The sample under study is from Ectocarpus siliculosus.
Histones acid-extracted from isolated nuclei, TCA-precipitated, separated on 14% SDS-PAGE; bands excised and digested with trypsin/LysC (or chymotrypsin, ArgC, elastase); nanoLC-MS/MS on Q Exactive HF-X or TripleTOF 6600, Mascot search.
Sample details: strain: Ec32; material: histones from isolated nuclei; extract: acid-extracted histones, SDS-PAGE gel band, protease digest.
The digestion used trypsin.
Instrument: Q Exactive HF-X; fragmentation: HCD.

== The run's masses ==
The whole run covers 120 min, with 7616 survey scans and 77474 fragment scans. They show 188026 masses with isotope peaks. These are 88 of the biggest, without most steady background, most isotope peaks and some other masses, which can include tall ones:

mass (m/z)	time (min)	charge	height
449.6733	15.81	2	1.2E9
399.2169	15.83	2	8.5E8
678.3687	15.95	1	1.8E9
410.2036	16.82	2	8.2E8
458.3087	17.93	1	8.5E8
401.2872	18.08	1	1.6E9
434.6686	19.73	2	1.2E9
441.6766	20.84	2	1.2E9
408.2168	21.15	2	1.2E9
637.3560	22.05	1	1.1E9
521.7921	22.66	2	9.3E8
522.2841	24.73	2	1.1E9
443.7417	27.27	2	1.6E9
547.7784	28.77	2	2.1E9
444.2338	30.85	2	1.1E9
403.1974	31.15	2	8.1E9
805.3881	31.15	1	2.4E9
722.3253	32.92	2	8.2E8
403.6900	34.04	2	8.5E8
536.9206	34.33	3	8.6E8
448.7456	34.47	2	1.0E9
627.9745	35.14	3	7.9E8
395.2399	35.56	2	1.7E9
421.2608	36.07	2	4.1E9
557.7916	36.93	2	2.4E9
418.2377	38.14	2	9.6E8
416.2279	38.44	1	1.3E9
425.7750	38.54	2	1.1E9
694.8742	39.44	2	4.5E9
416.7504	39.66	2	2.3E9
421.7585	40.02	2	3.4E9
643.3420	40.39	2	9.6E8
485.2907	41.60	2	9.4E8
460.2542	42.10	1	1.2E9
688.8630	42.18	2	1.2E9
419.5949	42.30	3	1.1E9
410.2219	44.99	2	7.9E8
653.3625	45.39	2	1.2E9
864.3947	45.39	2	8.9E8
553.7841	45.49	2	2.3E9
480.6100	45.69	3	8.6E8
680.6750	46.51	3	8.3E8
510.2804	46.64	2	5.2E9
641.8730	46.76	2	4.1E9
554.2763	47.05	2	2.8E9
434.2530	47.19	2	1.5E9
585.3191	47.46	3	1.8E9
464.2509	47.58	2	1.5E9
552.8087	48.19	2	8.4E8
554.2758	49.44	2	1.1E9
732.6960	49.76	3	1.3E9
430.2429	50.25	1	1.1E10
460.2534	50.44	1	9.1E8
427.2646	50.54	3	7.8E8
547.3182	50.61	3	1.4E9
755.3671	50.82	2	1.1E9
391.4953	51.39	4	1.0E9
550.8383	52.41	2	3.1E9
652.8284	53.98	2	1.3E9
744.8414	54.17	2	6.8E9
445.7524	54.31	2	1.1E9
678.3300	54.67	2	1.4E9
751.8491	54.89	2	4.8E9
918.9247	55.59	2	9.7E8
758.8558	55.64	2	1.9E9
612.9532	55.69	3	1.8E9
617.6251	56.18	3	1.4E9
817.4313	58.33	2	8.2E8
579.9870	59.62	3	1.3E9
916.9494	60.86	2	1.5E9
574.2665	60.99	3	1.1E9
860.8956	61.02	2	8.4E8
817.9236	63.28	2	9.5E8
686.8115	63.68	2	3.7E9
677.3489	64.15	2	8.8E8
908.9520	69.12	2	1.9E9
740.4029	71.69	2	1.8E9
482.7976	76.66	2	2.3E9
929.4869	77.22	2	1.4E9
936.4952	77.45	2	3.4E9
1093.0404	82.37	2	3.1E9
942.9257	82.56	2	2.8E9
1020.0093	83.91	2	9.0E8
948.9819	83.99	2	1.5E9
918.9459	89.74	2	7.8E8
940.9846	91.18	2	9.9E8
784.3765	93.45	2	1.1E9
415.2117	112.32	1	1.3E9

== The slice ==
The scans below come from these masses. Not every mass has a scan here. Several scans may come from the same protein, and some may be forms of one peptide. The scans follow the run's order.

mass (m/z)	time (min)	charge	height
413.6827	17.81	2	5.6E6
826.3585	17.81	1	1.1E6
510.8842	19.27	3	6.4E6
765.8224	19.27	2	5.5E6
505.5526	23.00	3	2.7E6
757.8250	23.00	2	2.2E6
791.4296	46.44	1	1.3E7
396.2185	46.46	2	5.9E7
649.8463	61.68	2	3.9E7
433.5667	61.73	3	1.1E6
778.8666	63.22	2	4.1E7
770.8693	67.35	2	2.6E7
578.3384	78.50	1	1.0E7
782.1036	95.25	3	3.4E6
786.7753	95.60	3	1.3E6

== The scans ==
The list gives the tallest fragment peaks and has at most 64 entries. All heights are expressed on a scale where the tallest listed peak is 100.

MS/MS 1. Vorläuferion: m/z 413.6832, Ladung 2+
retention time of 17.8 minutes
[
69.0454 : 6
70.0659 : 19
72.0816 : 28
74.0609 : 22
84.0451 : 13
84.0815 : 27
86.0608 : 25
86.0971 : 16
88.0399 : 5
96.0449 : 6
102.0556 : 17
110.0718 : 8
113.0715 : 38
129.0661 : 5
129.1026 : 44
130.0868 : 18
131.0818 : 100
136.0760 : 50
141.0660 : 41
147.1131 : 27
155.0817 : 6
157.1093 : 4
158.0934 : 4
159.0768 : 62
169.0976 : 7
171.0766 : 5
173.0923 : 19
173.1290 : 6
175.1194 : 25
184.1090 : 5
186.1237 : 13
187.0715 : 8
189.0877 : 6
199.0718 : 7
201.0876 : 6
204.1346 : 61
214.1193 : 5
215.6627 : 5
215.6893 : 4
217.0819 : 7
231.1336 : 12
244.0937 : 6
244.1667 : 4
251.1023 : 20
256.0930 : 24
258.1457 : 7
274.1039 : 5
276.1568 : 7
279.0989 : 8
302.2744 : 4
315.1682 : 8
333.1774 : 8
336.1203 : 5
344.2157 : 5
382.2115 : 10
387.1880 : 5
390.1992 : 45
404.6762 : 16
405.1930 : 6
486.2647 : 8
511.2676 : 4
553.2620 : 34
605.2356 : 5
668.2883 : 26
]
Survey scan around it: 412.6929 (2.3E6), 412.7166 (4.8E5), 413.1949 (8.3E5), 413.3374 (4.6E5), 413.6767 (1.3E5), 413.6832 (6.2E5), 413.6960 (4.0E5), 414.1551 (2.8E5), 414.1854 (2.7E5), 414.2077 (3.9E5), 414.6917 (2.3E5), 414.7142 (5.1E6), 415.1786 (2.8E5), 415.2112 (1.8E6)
Assignment: GTDYGEGK
P(correct): 99%
From: Phosphoadenylyl-sulfate reductase (Thioredoxin) (Esi_0274_0029, D7FUM6)
Marked peaks: 74.0609: immonium T; 84.0451: immonium E-H2O; 84.0815: immonium K-NH3; 88.0399: immonium D; 102.0556: immonium E; 129.1026: y1-H2O; 130.0868: y1-NH3; 131.0818: a2; 136.0760: immonium Y; 141.0660: b2-H2O; 147.1131: y1; 159.0768: b2; 186.1237: y2-H2O; 187.0715: GE internal; 189.0877: TD-CO internal; 199.0718: TD-H2O internal; 204.1346: y2; 217.0819: TD internal; 244.0937: GEG internal; 251.1023: DY-CO internal; 256.0930: b3-H2O; 274.1039: b3; 279.0989: DY internal; 315.1682: y3-H2O; 333.1774: y3; 336.1203: DYG internal; 390.1992: y4; 404.6762: precursor-H2O++; 553.2620: y5; 668.2883: y6

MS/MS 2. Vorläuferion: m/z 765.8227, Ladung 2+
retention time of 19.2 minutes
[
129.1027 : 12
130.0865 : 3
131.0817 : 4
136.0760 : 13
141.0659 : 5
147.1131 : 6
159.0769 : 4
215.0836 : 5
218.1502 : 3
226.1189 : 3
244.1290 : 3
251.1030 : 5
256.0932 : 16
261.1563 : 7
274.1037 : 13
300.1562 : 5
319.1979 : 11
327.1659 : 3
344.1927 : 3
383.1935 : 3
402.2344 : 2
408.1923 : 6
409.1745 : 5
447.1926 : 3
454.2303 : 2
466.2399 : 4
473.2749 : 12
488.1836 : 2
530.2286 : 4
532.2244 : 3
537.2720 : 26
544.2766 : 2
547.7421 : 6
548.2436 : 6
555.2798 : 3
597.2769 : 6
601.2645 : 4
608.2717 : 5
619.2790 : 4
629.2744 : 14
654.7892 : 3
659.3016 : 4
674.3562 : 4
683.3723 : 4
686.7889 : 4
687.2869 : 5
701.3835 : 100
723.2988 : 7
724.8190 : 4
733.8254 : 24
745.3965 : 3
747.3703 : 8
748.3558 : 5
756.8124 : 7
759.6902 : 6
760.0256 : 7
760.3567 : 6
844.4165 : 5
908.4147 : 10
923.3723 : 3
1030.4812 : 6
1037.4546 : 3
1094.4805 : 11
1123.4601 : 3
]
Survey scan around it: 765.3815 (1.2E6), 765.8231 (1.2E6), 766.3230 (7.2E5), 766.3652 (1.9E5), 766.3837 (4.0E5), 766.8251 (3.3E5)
Compared with scan 1, this peptide measures about 704.28 Da heavier. Recurring here: that scan's b2, b3 and y1. Moved by the same mass: that scan's y2 to 908.4147 (y8 here), y3 to 1037.4546 (y9 here), y4 to 1094.4805 (y10 here).
Assignment: GTDYGEGKDAEM(ox)NK
P(correct): 99%
From: Phosphoadenylyl-sulfate reductase (Thioredoxin) (Esi_0274_0029, D7FUM6)
Marked peaks: 129.1027: y1-H2O; 130.0865: y1-NH3; 131.0817: a2; 136.0760: immonium Y; 141.0659: b2-H2O; 147.1131: y1; 159.0769: b2; 244.1290: y2-NH3; 256.0932: b3-H2O; 261.1563: y2; 274.1037: b3; 344.1927: y3-CH4SO; 408.1923: y3; 544.2766: y5-CH4SO; 547.7421: y10++; 548.2436: y10++ iso1; 597.2769: y11-CH4SO++; 608.2717: y5; 629.2744: y11++; 654.7892: y12-CH4SO++; 659.3016: y6-CH4SO; 686.7889: y12++; 687.2869: y12++ iso1; 723.2988: y6; 733.8254: precursor-CH4SO++; 756.8124: precursor-H2O++; 844.4165: y8-CH4SO; 908.4147: y8; 923.3723: b9; 1030.4812: y10-CH4SO; 1037.4546: y9; 1094.4805: y10; 1123.4601: b11

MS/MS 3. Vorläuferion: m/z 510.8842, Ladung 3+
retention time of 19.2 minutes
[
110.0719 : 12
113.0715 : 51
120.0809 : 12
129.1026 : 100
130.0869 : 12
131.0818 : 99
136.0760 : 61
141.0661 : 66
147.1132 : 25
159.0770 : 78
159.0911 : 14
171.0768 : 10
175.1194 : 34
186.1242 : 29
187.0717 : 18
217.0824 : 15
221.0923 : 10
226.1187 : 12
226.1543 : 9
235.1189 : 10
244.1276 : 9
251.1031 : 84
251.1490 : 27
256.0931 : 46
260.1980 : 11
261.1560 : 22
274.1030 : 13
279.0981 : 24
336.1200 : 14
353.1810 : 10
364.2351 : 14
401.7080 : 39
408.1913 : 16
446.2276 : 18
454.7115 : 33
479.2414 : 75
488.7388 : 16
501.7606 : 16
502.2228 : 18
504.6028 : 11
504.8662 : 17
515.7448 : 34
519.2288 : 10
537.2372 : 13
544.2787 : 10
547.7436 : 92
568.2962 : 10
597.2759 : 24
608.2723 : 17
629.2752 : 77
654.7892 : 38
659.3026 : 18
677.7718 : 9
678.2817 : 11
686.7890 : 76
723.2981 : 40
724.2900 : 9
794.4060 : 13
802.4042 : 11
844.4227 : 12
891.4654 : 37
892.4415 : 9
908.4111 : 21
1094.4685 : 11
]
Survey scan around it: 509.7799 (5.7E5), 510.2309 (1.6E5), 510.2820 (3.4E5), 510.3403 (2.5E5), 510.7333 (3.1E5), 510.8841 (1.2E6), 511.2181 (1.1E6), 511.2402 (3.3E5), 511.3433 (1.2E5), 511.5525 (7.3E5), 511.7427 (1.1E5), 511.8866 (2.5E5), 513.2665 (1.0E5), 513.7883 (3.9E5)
Same neutral mass as scan 2, in a different charge state and at about the same time. Shared peaks include that scan's y2, y3, y5, y6, y8, y10++, y11++ and y12++.
Assignment: GTDYGEGKDAEM(ox)NK
P(correct): 99%
From: Phosphoadenylyl-sulfate reductase (Thioredoxin) (Esi_0274_0029, D7FUM6)
Marked peaks: 129.1026: y1-H2O; 130.0869: y1-NH3; 131.0818: y2++; 136.0760: immonium Y; 141.0661: b2-H2O; 147.1132: y1; 159.0770: b2; 186.1242: GK internal; 187.0717: GE internal; 217.0824: TD internal; 221.0923: YG internal; 244.1276: y2-NH3; 251.1031: DY-CO internal; 256.0931: b3-H2O; 261.1560: y2; 274.1030: b3; 279.0981: DY internal; 336.1200: DYG internal; 408.1913: y3; 454.7115: y8++; 515.7448: y10-CH4SO++; 519.2288: y9++; 537.2372: y4; 547.7436: y10++; 597.2759: y11-CH4SO++; 608.2723: y5; 629.2752: y11++; 654.7892: y12-CH4SO++; 659.3026: y6-CH4SO; 678.2817: y12-NH3++; 686.7890: y12++; 723.2981: y6; 844.4227: y8-CH4SO; 908.4111: y8

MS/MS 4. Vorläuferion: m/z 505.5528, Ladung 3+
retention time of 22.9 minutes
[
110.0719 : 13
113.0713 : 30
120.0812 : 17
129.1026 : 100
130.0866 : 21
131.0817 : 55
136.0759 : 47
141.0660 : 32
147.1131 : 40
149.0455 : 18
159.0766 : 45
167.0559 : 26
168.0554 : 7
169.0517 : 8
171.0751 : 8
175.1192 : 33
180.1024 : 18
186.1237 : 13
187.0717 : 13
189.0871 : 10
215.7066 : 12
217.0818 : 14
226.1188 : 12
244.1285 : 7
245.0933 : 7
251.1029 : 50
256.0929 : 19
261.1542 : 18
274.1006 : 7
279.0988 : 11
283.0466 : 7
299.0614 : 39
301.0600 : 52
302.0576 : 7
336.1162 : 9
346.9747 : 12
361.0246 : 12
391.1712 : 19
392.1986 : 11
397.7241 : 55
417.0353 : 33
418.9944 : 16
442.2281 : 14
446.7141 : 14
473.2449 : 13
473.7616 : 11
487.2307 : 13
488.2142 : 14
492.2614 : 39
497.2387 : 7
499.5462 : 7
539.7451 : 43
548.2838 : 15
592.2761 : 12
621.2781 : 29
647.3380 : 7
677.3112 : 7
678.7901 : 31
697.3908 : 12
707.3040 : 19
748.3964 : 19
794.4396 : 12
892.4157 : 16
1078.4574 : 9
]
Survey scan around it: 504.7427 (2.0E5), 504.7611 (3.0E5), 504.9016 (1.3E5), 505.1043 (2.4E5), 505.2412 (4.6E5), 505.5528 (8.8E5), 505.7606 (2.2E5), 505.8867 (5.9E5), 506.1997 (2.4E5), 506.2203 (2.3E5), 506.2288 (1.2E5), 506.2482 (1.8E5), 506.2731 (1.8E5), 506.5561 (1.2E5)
Against scan 3, the neutral mass is about 15.99 Da lighter. Recurring here: that scan's b2, b3, y1, y2 and y2++. Shifted by that mass, divided by the ion's charge: scan 3's y3 to 392.1986, y5 to 592.2761, y6 to 707.3040, y8 to 892.4157, y8++ to 446.7141.
Assignment: GTDYGEGKDAEMNK
P(correct): 99%
From: Phosphoadenylyl-sulfate reductase (Thioredoxin) (Esi_0274_0029, D7FUM6)
Marked peaks: 129.1026: y1-H2O; 130.0866: y1-NH3; 131.0817: y2++; 136.0759: immonium Y; 141.0660: b2-H2O; 147.1131: y1; 159.0766: b2; 244.1285: y2-NH3; 256.0929: b3-H2O; 261.1542: y2; 274.1006: b3; 392.1986: y3; 446.7141: y8++; 499.5462: precursor-H2O+++; 539.7451: y10++; 592.2761: y5; 621.2781: y11++; 678.7901: y12++; 707.3040: y6; 892.4157: y8

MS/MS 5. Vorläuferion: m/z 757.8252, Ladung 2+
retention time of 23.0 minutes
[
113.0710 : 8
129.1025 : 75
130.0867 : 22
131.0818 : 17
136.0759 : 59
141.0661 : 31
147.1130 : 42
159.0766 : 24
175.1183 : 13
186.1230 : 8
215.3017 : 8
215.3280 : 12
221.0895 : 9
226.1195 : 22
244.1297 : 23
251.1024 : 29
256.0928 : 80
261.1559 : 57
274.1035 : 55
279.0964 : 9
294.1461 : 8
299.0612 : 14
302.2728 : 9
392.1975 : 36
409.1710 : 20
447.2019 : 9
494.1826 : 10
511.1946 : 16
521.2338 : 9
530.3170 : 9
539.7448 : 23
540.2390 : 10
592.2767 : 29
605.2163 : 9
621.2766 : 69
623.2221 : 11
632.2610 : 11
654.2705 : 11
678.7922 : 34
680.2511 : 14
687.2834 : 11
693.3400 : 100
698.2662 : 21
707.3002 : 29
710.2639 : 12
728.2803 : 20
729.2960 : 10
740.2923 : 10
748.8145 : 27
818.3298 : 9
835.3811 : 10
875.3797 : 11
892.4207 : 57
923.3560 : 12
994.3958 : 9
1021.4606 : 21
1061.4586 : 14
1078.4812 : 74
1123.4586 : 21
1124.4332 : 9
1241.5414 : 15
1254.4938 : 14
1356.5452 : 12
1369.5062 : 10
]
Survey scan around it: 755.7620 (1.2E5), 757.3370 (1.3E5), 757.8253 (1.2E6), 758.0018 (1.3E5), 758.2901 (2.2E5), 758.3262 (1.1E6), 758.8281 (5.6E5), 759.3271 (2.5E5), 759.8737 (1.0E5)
The same neutral mass as scan 4, at another charge and at about the same time. Recurring here: that scan's y2, y3, y5, y6, y8, y10++, y11++ and y12++.
Assignment: GTDYGEGKDAEMNK
P(correct): 99%
From: Phosphoadenylyl-sulfate reductase (Thioredoxin) (Esi_0274_0029, D7FUM6)
Marked peaks: 129.1025: y1-H2O; 130.0867: y1-NH3; 131.0818: a2; 136.0759: immonium Y; 141.0661: b2-H2O; 147.1130: y1; 159.0766: b2; 186.1230: GK internal; 244.1297: y2-NH3; 251.1024: DY-CO internal; 256.0928: b3-H2O; 261.1559: y2; 274.1035: b3; 279.0964: DY internal; 392.1975: y3; 494.1826: b5; 521.2338: y4; 539.7448: y10++; 592.2767: y5; 605.2163: b6-H2O; 621.2766: y11++; 623.2221: b6; 678.7922: y12++; 680.2511: b7; 707.3002: y6; 748.8145: precursor-H2O++; 875.3797: y8-NH3; 892.4207: y8; 994.3958: b10; 1021.4606: y9; 1061.4586: y10-NH3; 1078.4812: y10; 1123.4586: b11; 1241.5414: y11; 1254.4938: b12

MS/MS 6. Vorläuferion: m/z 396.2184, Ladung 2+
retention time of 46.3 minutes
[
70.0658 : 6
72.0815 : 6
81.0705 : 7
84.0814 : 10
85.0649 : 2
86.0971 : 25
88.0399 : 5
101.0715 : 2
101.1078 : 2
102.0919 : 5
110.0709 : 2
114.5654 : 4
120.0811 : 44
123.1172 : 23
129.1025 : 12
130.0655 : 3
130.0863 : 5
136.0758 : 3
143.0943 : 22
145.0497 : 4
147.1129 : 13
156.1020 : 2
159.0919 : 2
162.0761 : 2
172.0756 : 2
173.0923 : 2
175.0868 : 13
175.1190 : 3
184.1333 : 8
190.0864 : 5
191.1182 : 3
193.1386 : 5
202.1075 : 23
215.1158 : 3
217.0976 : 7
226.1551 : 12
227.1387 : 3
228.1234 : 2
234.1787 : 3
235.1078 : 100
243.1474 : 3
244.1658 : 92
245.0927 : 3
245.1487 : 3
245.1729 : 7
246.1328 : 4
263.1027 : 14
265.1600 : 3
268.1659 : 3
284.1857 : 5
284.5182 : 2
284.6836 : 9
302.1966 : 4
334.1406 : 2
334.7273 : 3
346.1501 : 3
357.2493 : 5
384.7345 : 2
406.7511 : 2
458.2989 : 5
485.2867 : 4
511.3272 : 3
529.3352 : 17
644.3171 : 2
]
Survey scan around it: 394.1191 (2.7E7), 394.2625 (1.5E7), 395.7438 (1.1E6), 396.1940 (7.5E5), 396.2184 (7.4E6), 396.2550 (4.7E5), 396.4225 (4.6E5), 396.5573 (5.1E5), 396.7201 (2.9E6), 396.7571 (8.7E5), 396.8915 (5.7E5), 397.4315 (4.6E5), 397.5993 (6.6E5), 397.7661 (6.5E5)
Assignment: DFATIPK
P(correct): 99%
From: Phosphoadenylyl-sulfate reductase (Thioredoxin) (Esi_0274_0029, D7FUM6)
Marked peaks: 70.0658: immonium P; 84.0814: immonium K-NH3; 86.0971: immonium L/I; 88.0399: a1; 101.1078: immonium K; 120.0811: immonium F; 129.1025: y1-H2O; 130.0863: y1-NH3; 147.1129: y1; 173.0923: AT internal; 226.1551: y2-H2O; 227.1387: y2-NH3; 235.1078: a2; 244.1658: y2; 245.0927: b2-H2O; 263.1027: b2; 334.1406: b3; 357.2493: y3; 458.2989: y4; 511.3272: y5-H2O; 529.3352: y5

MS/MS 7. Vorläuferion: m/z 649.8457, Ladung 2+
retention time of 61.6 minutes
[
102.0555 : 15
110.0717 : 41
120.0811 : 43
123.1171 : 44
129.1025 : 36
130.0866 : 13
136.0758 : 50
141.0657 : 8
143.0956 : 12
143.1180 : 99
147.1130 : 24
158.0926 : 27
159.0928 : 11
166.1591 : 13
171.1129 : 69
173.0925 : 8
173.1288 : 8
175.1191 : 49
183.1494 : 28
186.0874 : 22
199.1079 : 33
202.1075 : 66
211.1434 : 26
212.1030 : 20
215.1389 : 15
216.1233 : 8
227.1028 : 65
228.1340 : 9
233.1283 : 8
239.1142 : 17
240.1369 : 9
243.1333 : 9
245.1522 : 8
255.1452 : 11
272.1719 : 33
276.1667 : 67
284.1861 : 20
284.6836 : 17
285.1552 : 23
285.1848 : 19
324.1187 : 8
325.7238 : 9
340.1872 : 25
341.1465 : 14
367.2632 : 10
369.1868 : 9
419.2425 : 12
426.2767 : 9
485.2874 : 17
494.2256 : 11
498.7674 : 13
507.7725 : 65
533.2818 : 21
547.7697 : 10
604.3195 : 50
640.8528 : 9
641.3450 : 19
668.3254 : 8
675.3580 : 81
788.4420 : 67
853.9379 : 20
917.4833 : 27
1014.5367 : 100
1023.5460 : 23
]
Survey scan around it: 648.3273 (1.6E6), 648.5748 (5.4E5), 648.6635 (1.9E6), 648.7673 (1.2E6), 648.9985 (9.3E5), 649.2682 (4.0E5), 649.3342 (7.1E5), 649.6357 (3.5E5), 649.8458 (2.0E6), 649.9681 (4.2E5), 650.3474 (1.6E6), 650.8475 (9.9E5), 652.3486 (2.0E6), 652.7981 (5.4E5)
Assignment: GLNPELAANFPR
P(correct): 99%
From: Phosphoadenylyl-sulfate reductase (Thioredoxin) (Esi_0274_0029, D7FUM6)
Marked peaks: 102.0555: immonium E; 120.0811: immonium F; 143.1180: a2; 158.0926: y1-NH3; 171.1129: b2; 175.1191: y1; 186.0874: AN internal; 199.1079: PE-CO internal; 212.1030: NP internal; 215.1389: EL-CO internal; 227.1028: PE internal; 228.1340: LN internal; 243.1333: EL internal; 255.1452: y2-NH3; 272.1719: y2; 285.1552: b3; 340.1872: PEL internal; 341.1465: NPE internal; 419.2425: y3; 494.2256: b5-NH3; 498.7674: y9-H2O++; 507.7725: y9++; 533.2818: y4; 604.3195: y5; 675.3580: y6; 788.4420: y7; 917.4833: y8; 1014.5367: y9

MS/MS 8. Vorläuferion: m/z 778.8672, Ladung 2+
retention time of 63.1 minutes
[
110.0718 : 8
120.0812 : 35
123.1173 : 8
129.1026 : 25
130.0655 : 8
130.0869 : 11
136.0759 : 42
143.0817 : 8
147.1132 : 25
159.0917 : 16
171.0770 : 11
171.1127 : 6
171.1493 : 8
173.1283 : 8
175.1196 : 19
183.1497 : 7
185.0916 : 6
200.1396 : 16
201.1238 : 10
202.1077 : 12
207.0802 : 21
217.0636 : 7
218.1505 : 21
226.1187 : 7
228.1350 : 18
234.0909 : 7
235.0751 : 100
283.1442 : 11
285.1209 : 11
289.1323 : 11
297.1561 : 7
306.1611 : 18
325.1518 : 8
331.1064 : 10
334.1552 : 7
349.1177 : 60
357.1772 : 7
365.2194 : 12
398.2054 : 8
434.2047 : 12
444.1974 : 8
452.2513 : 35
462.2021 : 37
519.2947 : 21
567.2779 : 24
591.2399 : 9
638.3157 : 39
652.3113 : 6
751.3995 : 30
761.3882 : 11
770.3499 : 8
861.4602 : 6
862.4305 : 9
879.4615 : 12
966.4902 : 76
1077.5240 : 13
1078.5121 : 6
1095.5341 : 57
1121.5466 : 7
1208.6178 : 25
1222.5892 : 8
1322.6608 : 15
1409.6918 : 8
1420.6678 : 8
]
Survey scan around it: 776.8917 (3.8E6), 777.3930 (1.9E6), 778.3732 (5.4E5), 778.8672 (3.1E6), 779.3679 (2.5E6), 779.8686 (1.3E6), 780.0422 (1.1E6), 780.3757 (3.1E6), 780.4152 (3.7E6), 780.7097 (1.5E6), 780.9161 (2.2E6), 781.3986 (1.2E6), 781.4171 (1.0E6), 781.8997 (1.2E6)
Assignment: M(ox)SNLESQLADSFAK
P(correct): 99%
From: Phosphoadenylyl-sulfate reductase (Thioredoxin) (Esi_0274_0029, D7FUM6)
Marked peaks: 120.0812: immonium F; 129.1026: y1-H2O; 130.0869: y1-NH3; 147.1132: y1; 171.0770: b2-CH4SO; 200.1396: y2-H2O; 201.1238: y2-NH3; 207.0802: a2; 217.0636: b2-H2O; 218.1505: y2; 228.1350: NL internal; 235.0751: b2; 285.1209: b3-CH4SO; 331.1064: b3-H2O; 349.1177: b3; 357.1772: NLE internal; 365.2194: y3; 398.2054: b4-CH4SO; 434.2047: a4; 452.2513: y4; 462.2021: b4; 567.2779: y5; 591.2399: b5; 638.3157: y6; 751.3995: y7; 770.3499: precursor-NH3++; 862.4305: y8-NH3; 879.4615: y8; 966.4902: y9; 1077.5240: y10-H2O; 1078.5121: y10-NH3; 1095.5341: y10; 1208.6178: y11; 1322.6608: y12; 1409.6918: y13

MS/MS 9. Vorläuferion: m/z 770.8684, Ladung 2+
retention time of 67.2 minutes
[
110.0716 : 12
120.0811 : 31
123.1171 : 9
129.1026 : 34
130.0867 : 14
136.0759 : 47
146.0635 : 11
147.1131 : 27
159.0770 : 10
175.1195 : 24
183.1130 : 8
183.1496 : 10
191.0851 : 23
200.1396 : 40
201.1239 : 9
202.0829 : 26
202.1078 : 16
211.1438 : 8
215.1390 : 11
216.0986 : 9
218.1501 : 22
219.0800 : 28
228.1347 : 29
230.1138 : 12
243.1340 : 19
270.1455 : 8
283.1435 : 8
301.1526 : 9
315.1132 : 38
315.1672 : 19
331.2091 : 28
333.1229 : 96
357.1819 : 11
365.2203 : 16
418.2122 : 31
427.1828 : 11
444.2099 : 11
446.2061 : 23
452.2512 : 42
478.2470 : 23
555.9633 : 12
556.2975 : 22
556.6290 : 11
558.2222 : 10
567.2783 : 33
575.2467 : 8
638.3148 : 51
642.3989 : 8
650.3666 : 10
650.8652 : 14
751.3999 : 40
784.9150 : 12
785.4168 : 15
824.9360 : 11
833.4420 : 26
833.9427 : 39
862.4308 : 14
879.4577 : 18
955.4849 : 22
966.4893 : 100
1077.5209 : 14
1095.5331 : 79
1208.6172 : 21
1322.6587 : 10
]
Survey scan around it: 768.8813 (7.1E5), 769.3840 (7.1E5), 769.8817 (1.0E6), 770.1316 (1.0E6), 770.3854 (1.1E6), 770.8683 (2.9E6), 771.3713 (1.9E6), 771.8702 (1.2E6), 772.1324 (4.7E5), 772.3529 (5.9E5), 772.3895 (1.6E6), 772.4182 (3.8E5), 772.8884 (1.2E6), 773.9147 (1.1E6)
Compared with scan 8, this peptide measures about 16.00 Da lighter. The peaks in common include scan 8's y5, y6, y7, y8, y9, y10, y11 and y12. Shifted by that mass: that scan's b2 to 219.0800, b3 to 333.1229, b4 to 446.2061, b5 to 575.2467.
Assignment: MSNLESQLADSFAK
P(correct): 99%
From: Phosphoadenylyl-sulfate reductase (Thioredoxin) (Esi_0274_0029, D7FUM6)
Marked peaks: 120.0811: immonium F; 129.1026: y1-H2O; 130.0867: y1-NH3; 147.1131: y1; 191.0851: a2; 200.1396: y2-H2O; 201.1239: y2-NH3; 202.0829: SN internal; 215.1390: LE-CO internal; 216.0986: SQ internal; 218.1501: y2; 219.0800: b2; 228.1347: NL internal; 243.1340: LE internal; 315.1132: b3-H2O; 315.1672: SNL internal; 333.1229: b3; 365.2203: y3; 418.2122: a4; 444.2099: SNLE internal; 446.2061: b4; 452.2512: y4; 558.2222: b5-NH3; 567.2783: y5; 575.2467: b5; 638.3148: y6; 751.3999: y7; 862.4308: y8-NH3; 879.4577: y8; 966.4893: y9; 1077.5209: y10-H2O; 1095.5331: y10; 1208.6172: y11; 1322.6587: y12

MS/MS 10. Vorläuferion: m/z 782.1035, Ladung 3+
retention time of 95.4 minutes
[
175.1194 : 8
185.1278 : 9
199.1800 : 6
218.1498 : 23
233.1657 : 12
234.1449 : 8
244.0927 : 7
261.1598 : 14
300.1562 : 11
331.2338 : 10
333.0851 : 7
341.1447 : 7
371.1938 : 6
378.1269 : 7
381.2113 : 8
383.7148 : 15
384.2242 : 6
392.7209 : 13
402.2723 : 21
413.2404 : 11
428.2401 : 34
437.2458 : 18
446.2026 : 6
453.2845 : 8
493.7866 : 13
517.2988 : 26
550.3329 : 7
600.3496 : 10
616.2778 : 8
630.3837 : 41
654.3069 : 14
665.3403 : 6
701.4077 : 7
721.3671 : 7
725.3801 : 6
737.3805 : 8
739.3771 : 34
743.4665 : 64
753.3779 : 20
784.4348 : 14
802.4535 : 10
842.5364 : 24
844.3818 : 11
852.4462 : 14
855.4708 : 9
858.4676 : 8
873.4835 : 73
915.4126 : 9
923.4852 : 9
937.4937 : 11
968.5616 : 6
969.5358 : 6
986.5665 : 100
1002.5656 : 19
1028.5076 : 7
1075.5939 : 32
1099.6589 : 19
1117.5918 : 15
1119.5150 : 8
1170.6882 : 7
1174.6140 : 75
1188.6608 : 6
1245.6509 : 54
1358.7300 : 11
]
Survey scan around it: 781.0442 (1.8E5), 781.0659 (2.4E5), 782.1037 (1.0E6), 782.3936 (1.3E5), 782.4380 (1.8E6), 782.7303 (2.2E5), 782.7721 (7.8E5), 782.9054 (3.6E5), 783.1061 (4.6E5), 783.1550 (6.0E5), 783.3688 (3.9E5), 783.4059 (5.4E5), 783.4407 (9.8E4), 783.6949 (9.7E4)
Assignment: KNPIFTTALIAGDC(cam)VILDAIAK
P(correct): 99%
From: Phosphoadenylyl-sulfate reductase (Thioredoxin) (Esi_0274_0029, D7FUM6)
Marked peaks: 185.1278: AL internal; 218.1498: y2; 233.1657: IF-CO internal; 244.0927: AGD internal; 261.1598: IF internal; 300.1562: LDA internal; 331.2338: y3; 333.0851: GDC(cam) internal; 371.1938: DAIA internal; 392.7209: b7-H2O++; 402.2723: y4; 413.2404: ILDA internal; 428.2401: b8-H2O++; 437.2458: b8++; 453.2845: b4; 493.7866: b9++; 517.2988: y5; 550.3329: b10++; 600.3496: b5; 630.3837: y6; 743.4665: y7; 784.4348: b7-H2O; 802.4535: b7; 842.5364: y8; 855.4708: b8-H2O; 873.4835: b8; 968.5616: b9-H2O; 969.5358: b9-NH3; 986.5665: b9; 1002.5656: y9; 1099.6589: b10; 1117.5918: y10; 1170.6882: b11; 1174.6140: y11; 1245.6509: y12; 1358.7300: y13
Likely co-fragmented peptide: VPQEEAVVAFDDAVVNQELPTLVYFHAK, 4+, precursor 782.91. Ions: 654.3069: b6; 665.3403: y5; 753.3779: b7; 852.4462: b8; 923.4852: b9; 1075.5939: y9

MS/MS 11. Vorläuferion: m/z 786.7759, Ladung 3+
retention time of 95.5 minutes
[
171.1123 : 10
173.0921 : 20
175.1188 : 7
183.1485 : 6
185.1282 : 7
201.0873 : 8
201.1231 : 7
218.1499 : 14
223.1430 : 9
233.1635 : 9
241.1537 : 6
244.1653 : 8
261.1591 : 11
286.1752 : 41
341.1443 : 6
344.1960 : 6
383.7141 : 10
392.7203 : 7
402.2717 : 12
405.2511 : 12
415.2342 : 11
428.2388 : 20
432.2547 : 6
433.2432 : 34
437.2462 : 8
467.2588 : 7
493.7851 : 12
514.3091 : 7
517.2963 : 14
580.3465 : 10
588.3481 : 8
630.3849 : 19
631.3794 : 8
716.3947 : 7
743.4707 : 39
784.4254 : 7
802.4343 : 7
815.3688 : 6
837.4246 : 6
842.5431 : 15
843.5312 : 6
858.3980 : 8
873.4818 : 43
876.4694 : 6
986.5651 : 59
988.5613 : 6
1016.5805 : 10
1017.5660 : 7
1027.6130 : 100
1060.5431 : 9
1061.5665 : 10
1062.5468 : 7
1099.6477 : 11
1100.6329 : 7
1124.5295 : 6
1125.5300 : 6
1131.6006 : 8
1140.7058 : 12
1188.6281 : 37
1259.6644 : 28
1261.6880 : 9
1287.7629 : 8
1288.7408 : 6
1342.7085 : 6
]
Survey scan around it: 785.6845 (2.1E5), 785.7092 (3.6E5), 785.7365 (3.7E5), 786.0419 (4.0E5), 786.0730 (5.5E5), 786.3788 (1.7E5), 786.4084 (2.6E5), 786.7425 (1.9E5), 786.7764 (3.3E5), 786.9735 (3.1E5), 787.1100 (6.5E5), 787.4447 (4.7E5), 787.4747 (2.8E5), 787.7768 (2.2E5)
Compared with scan 10, this peptide measures about 14.02 Da heavier. Recurring here: scan 10's b9++, b10, y2, y4, y5, y6, y7 and y8. Shifted by that mass: scan 10's y9 to 1016.5805, y10 to 1131.6006, y11 to 1188.6281, y12 to 1259.6644.
Assignment: KNPIFTTALIAGDC(pam)VILDAIAK
P(correct): 90%
From: Phosphoadenylyl-sulfate reductase (Thioredoxin) (Esi_0274_0029, D7FUM6)
Marked peaks: 173.0921: TA internal; 185.1282: AL internal; 201.1231: y2-NH3; 218.1499: y2; 233.1635: IF-CO internal; 261.1591: IF internal; 286.1752: TAL internal; 392.7203: b7-H2O++; 402.2717: y4; 428.2388: b8-H2O++; 437.2462: b8++; 493.7851: b9++; 517.2963: y5; 630.3849: y6; 743.4707: y7; 784.4254: b7-H2O; 802.4343: b7; 842.5431: y8; 873.4818: b8; 986.5651: b9; 1016.5805: y9; 1099.6477: b10; 1131.6006: y10; 1188.6281: y11; 1259.6644: y12

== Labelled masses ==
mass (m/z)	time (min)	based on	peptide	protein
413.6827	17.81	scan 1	GTDYGEGK	Phosphoadenylyl-sulfate reductase (Thioredoxin) (D7FUM6)
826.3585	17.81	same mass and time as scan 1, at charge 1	GTDYGEGK	Phosphoadenylyl-sulfate reductase (Thioredoxin) (D7FUM6)
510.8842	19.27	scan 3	GTDYGEGKDAEM(ox)NK	Phosphoadenylyl-sulfate reductase (Thioredoxin) (D7FUM6)
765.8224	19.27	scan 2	GTDYGEGKDAEM(ox)NK	Phosphoadenylyl-sulfate reductase (Thioredoxin) (D7FUM6)
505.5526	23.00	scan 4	GTDYGEGKDAEMNK	Phosphoadenylyl-sulfate reductase (Thioredoxin) (D7FUM6)
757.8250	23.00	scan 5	GTDYGEGKDAEMNK	Phosphoadenylyl-sulfate reductase (Thioredoxin) (D7FUM6)
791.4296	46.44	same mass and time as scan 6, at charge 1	DFATIPK	Phosphoadenylyl-sulfate reductase (Thioredoxin) (D7FUM6)
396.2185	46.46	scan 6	DFATIPK	Phosphoadenylyl-sulfate reductase (Thioredoxin) (D7FUM6)
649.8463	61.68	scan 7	GLNPELAANFPR	Phosphoadenylyl-sulfate reductase (Thioredoxin) (D7FUM6)
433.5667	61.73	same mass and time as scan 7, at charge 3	GLNPELAANFPR	Phosphoadenylyl-sulfate reductase (Thioredoxin) (D7FUM6)
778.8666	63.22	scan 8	M(ox)SNLESQLADSFAK	Phosphoadenylyl-sulfate reductase (Thioredoxin) (D7FUM6)
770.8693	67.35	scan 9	MSNLESQLADSFAK	Phosphoadenylyl-sulfate reductase (Thioredoxin) (D7FUM6)
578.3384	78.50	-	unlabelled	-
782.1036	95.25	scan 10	KNPIFTTALIAGDC(cam)VILDAIAK	Phosphoadenylyl-sulfate reductase (Thioredoxin) (D7FUM6)
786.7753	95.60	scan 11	KNPIFTTALIAGDC(pam)VILDAIAK	Phosphoadenylyl-sulfate reductase (Thioredoxin) (D7FUM6)

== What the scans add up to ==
- Scans 1, 2, 3, 4, 5, 6, 7, 8, 9, 10 and 11: 6 peptides of Phosphoadenylyl-sulfate reductase (Thioredoxin) (Esi_0274_0029, D7FUM6). These scans cover residues 47-79, 86-99 and 105-126 of its 313 residues.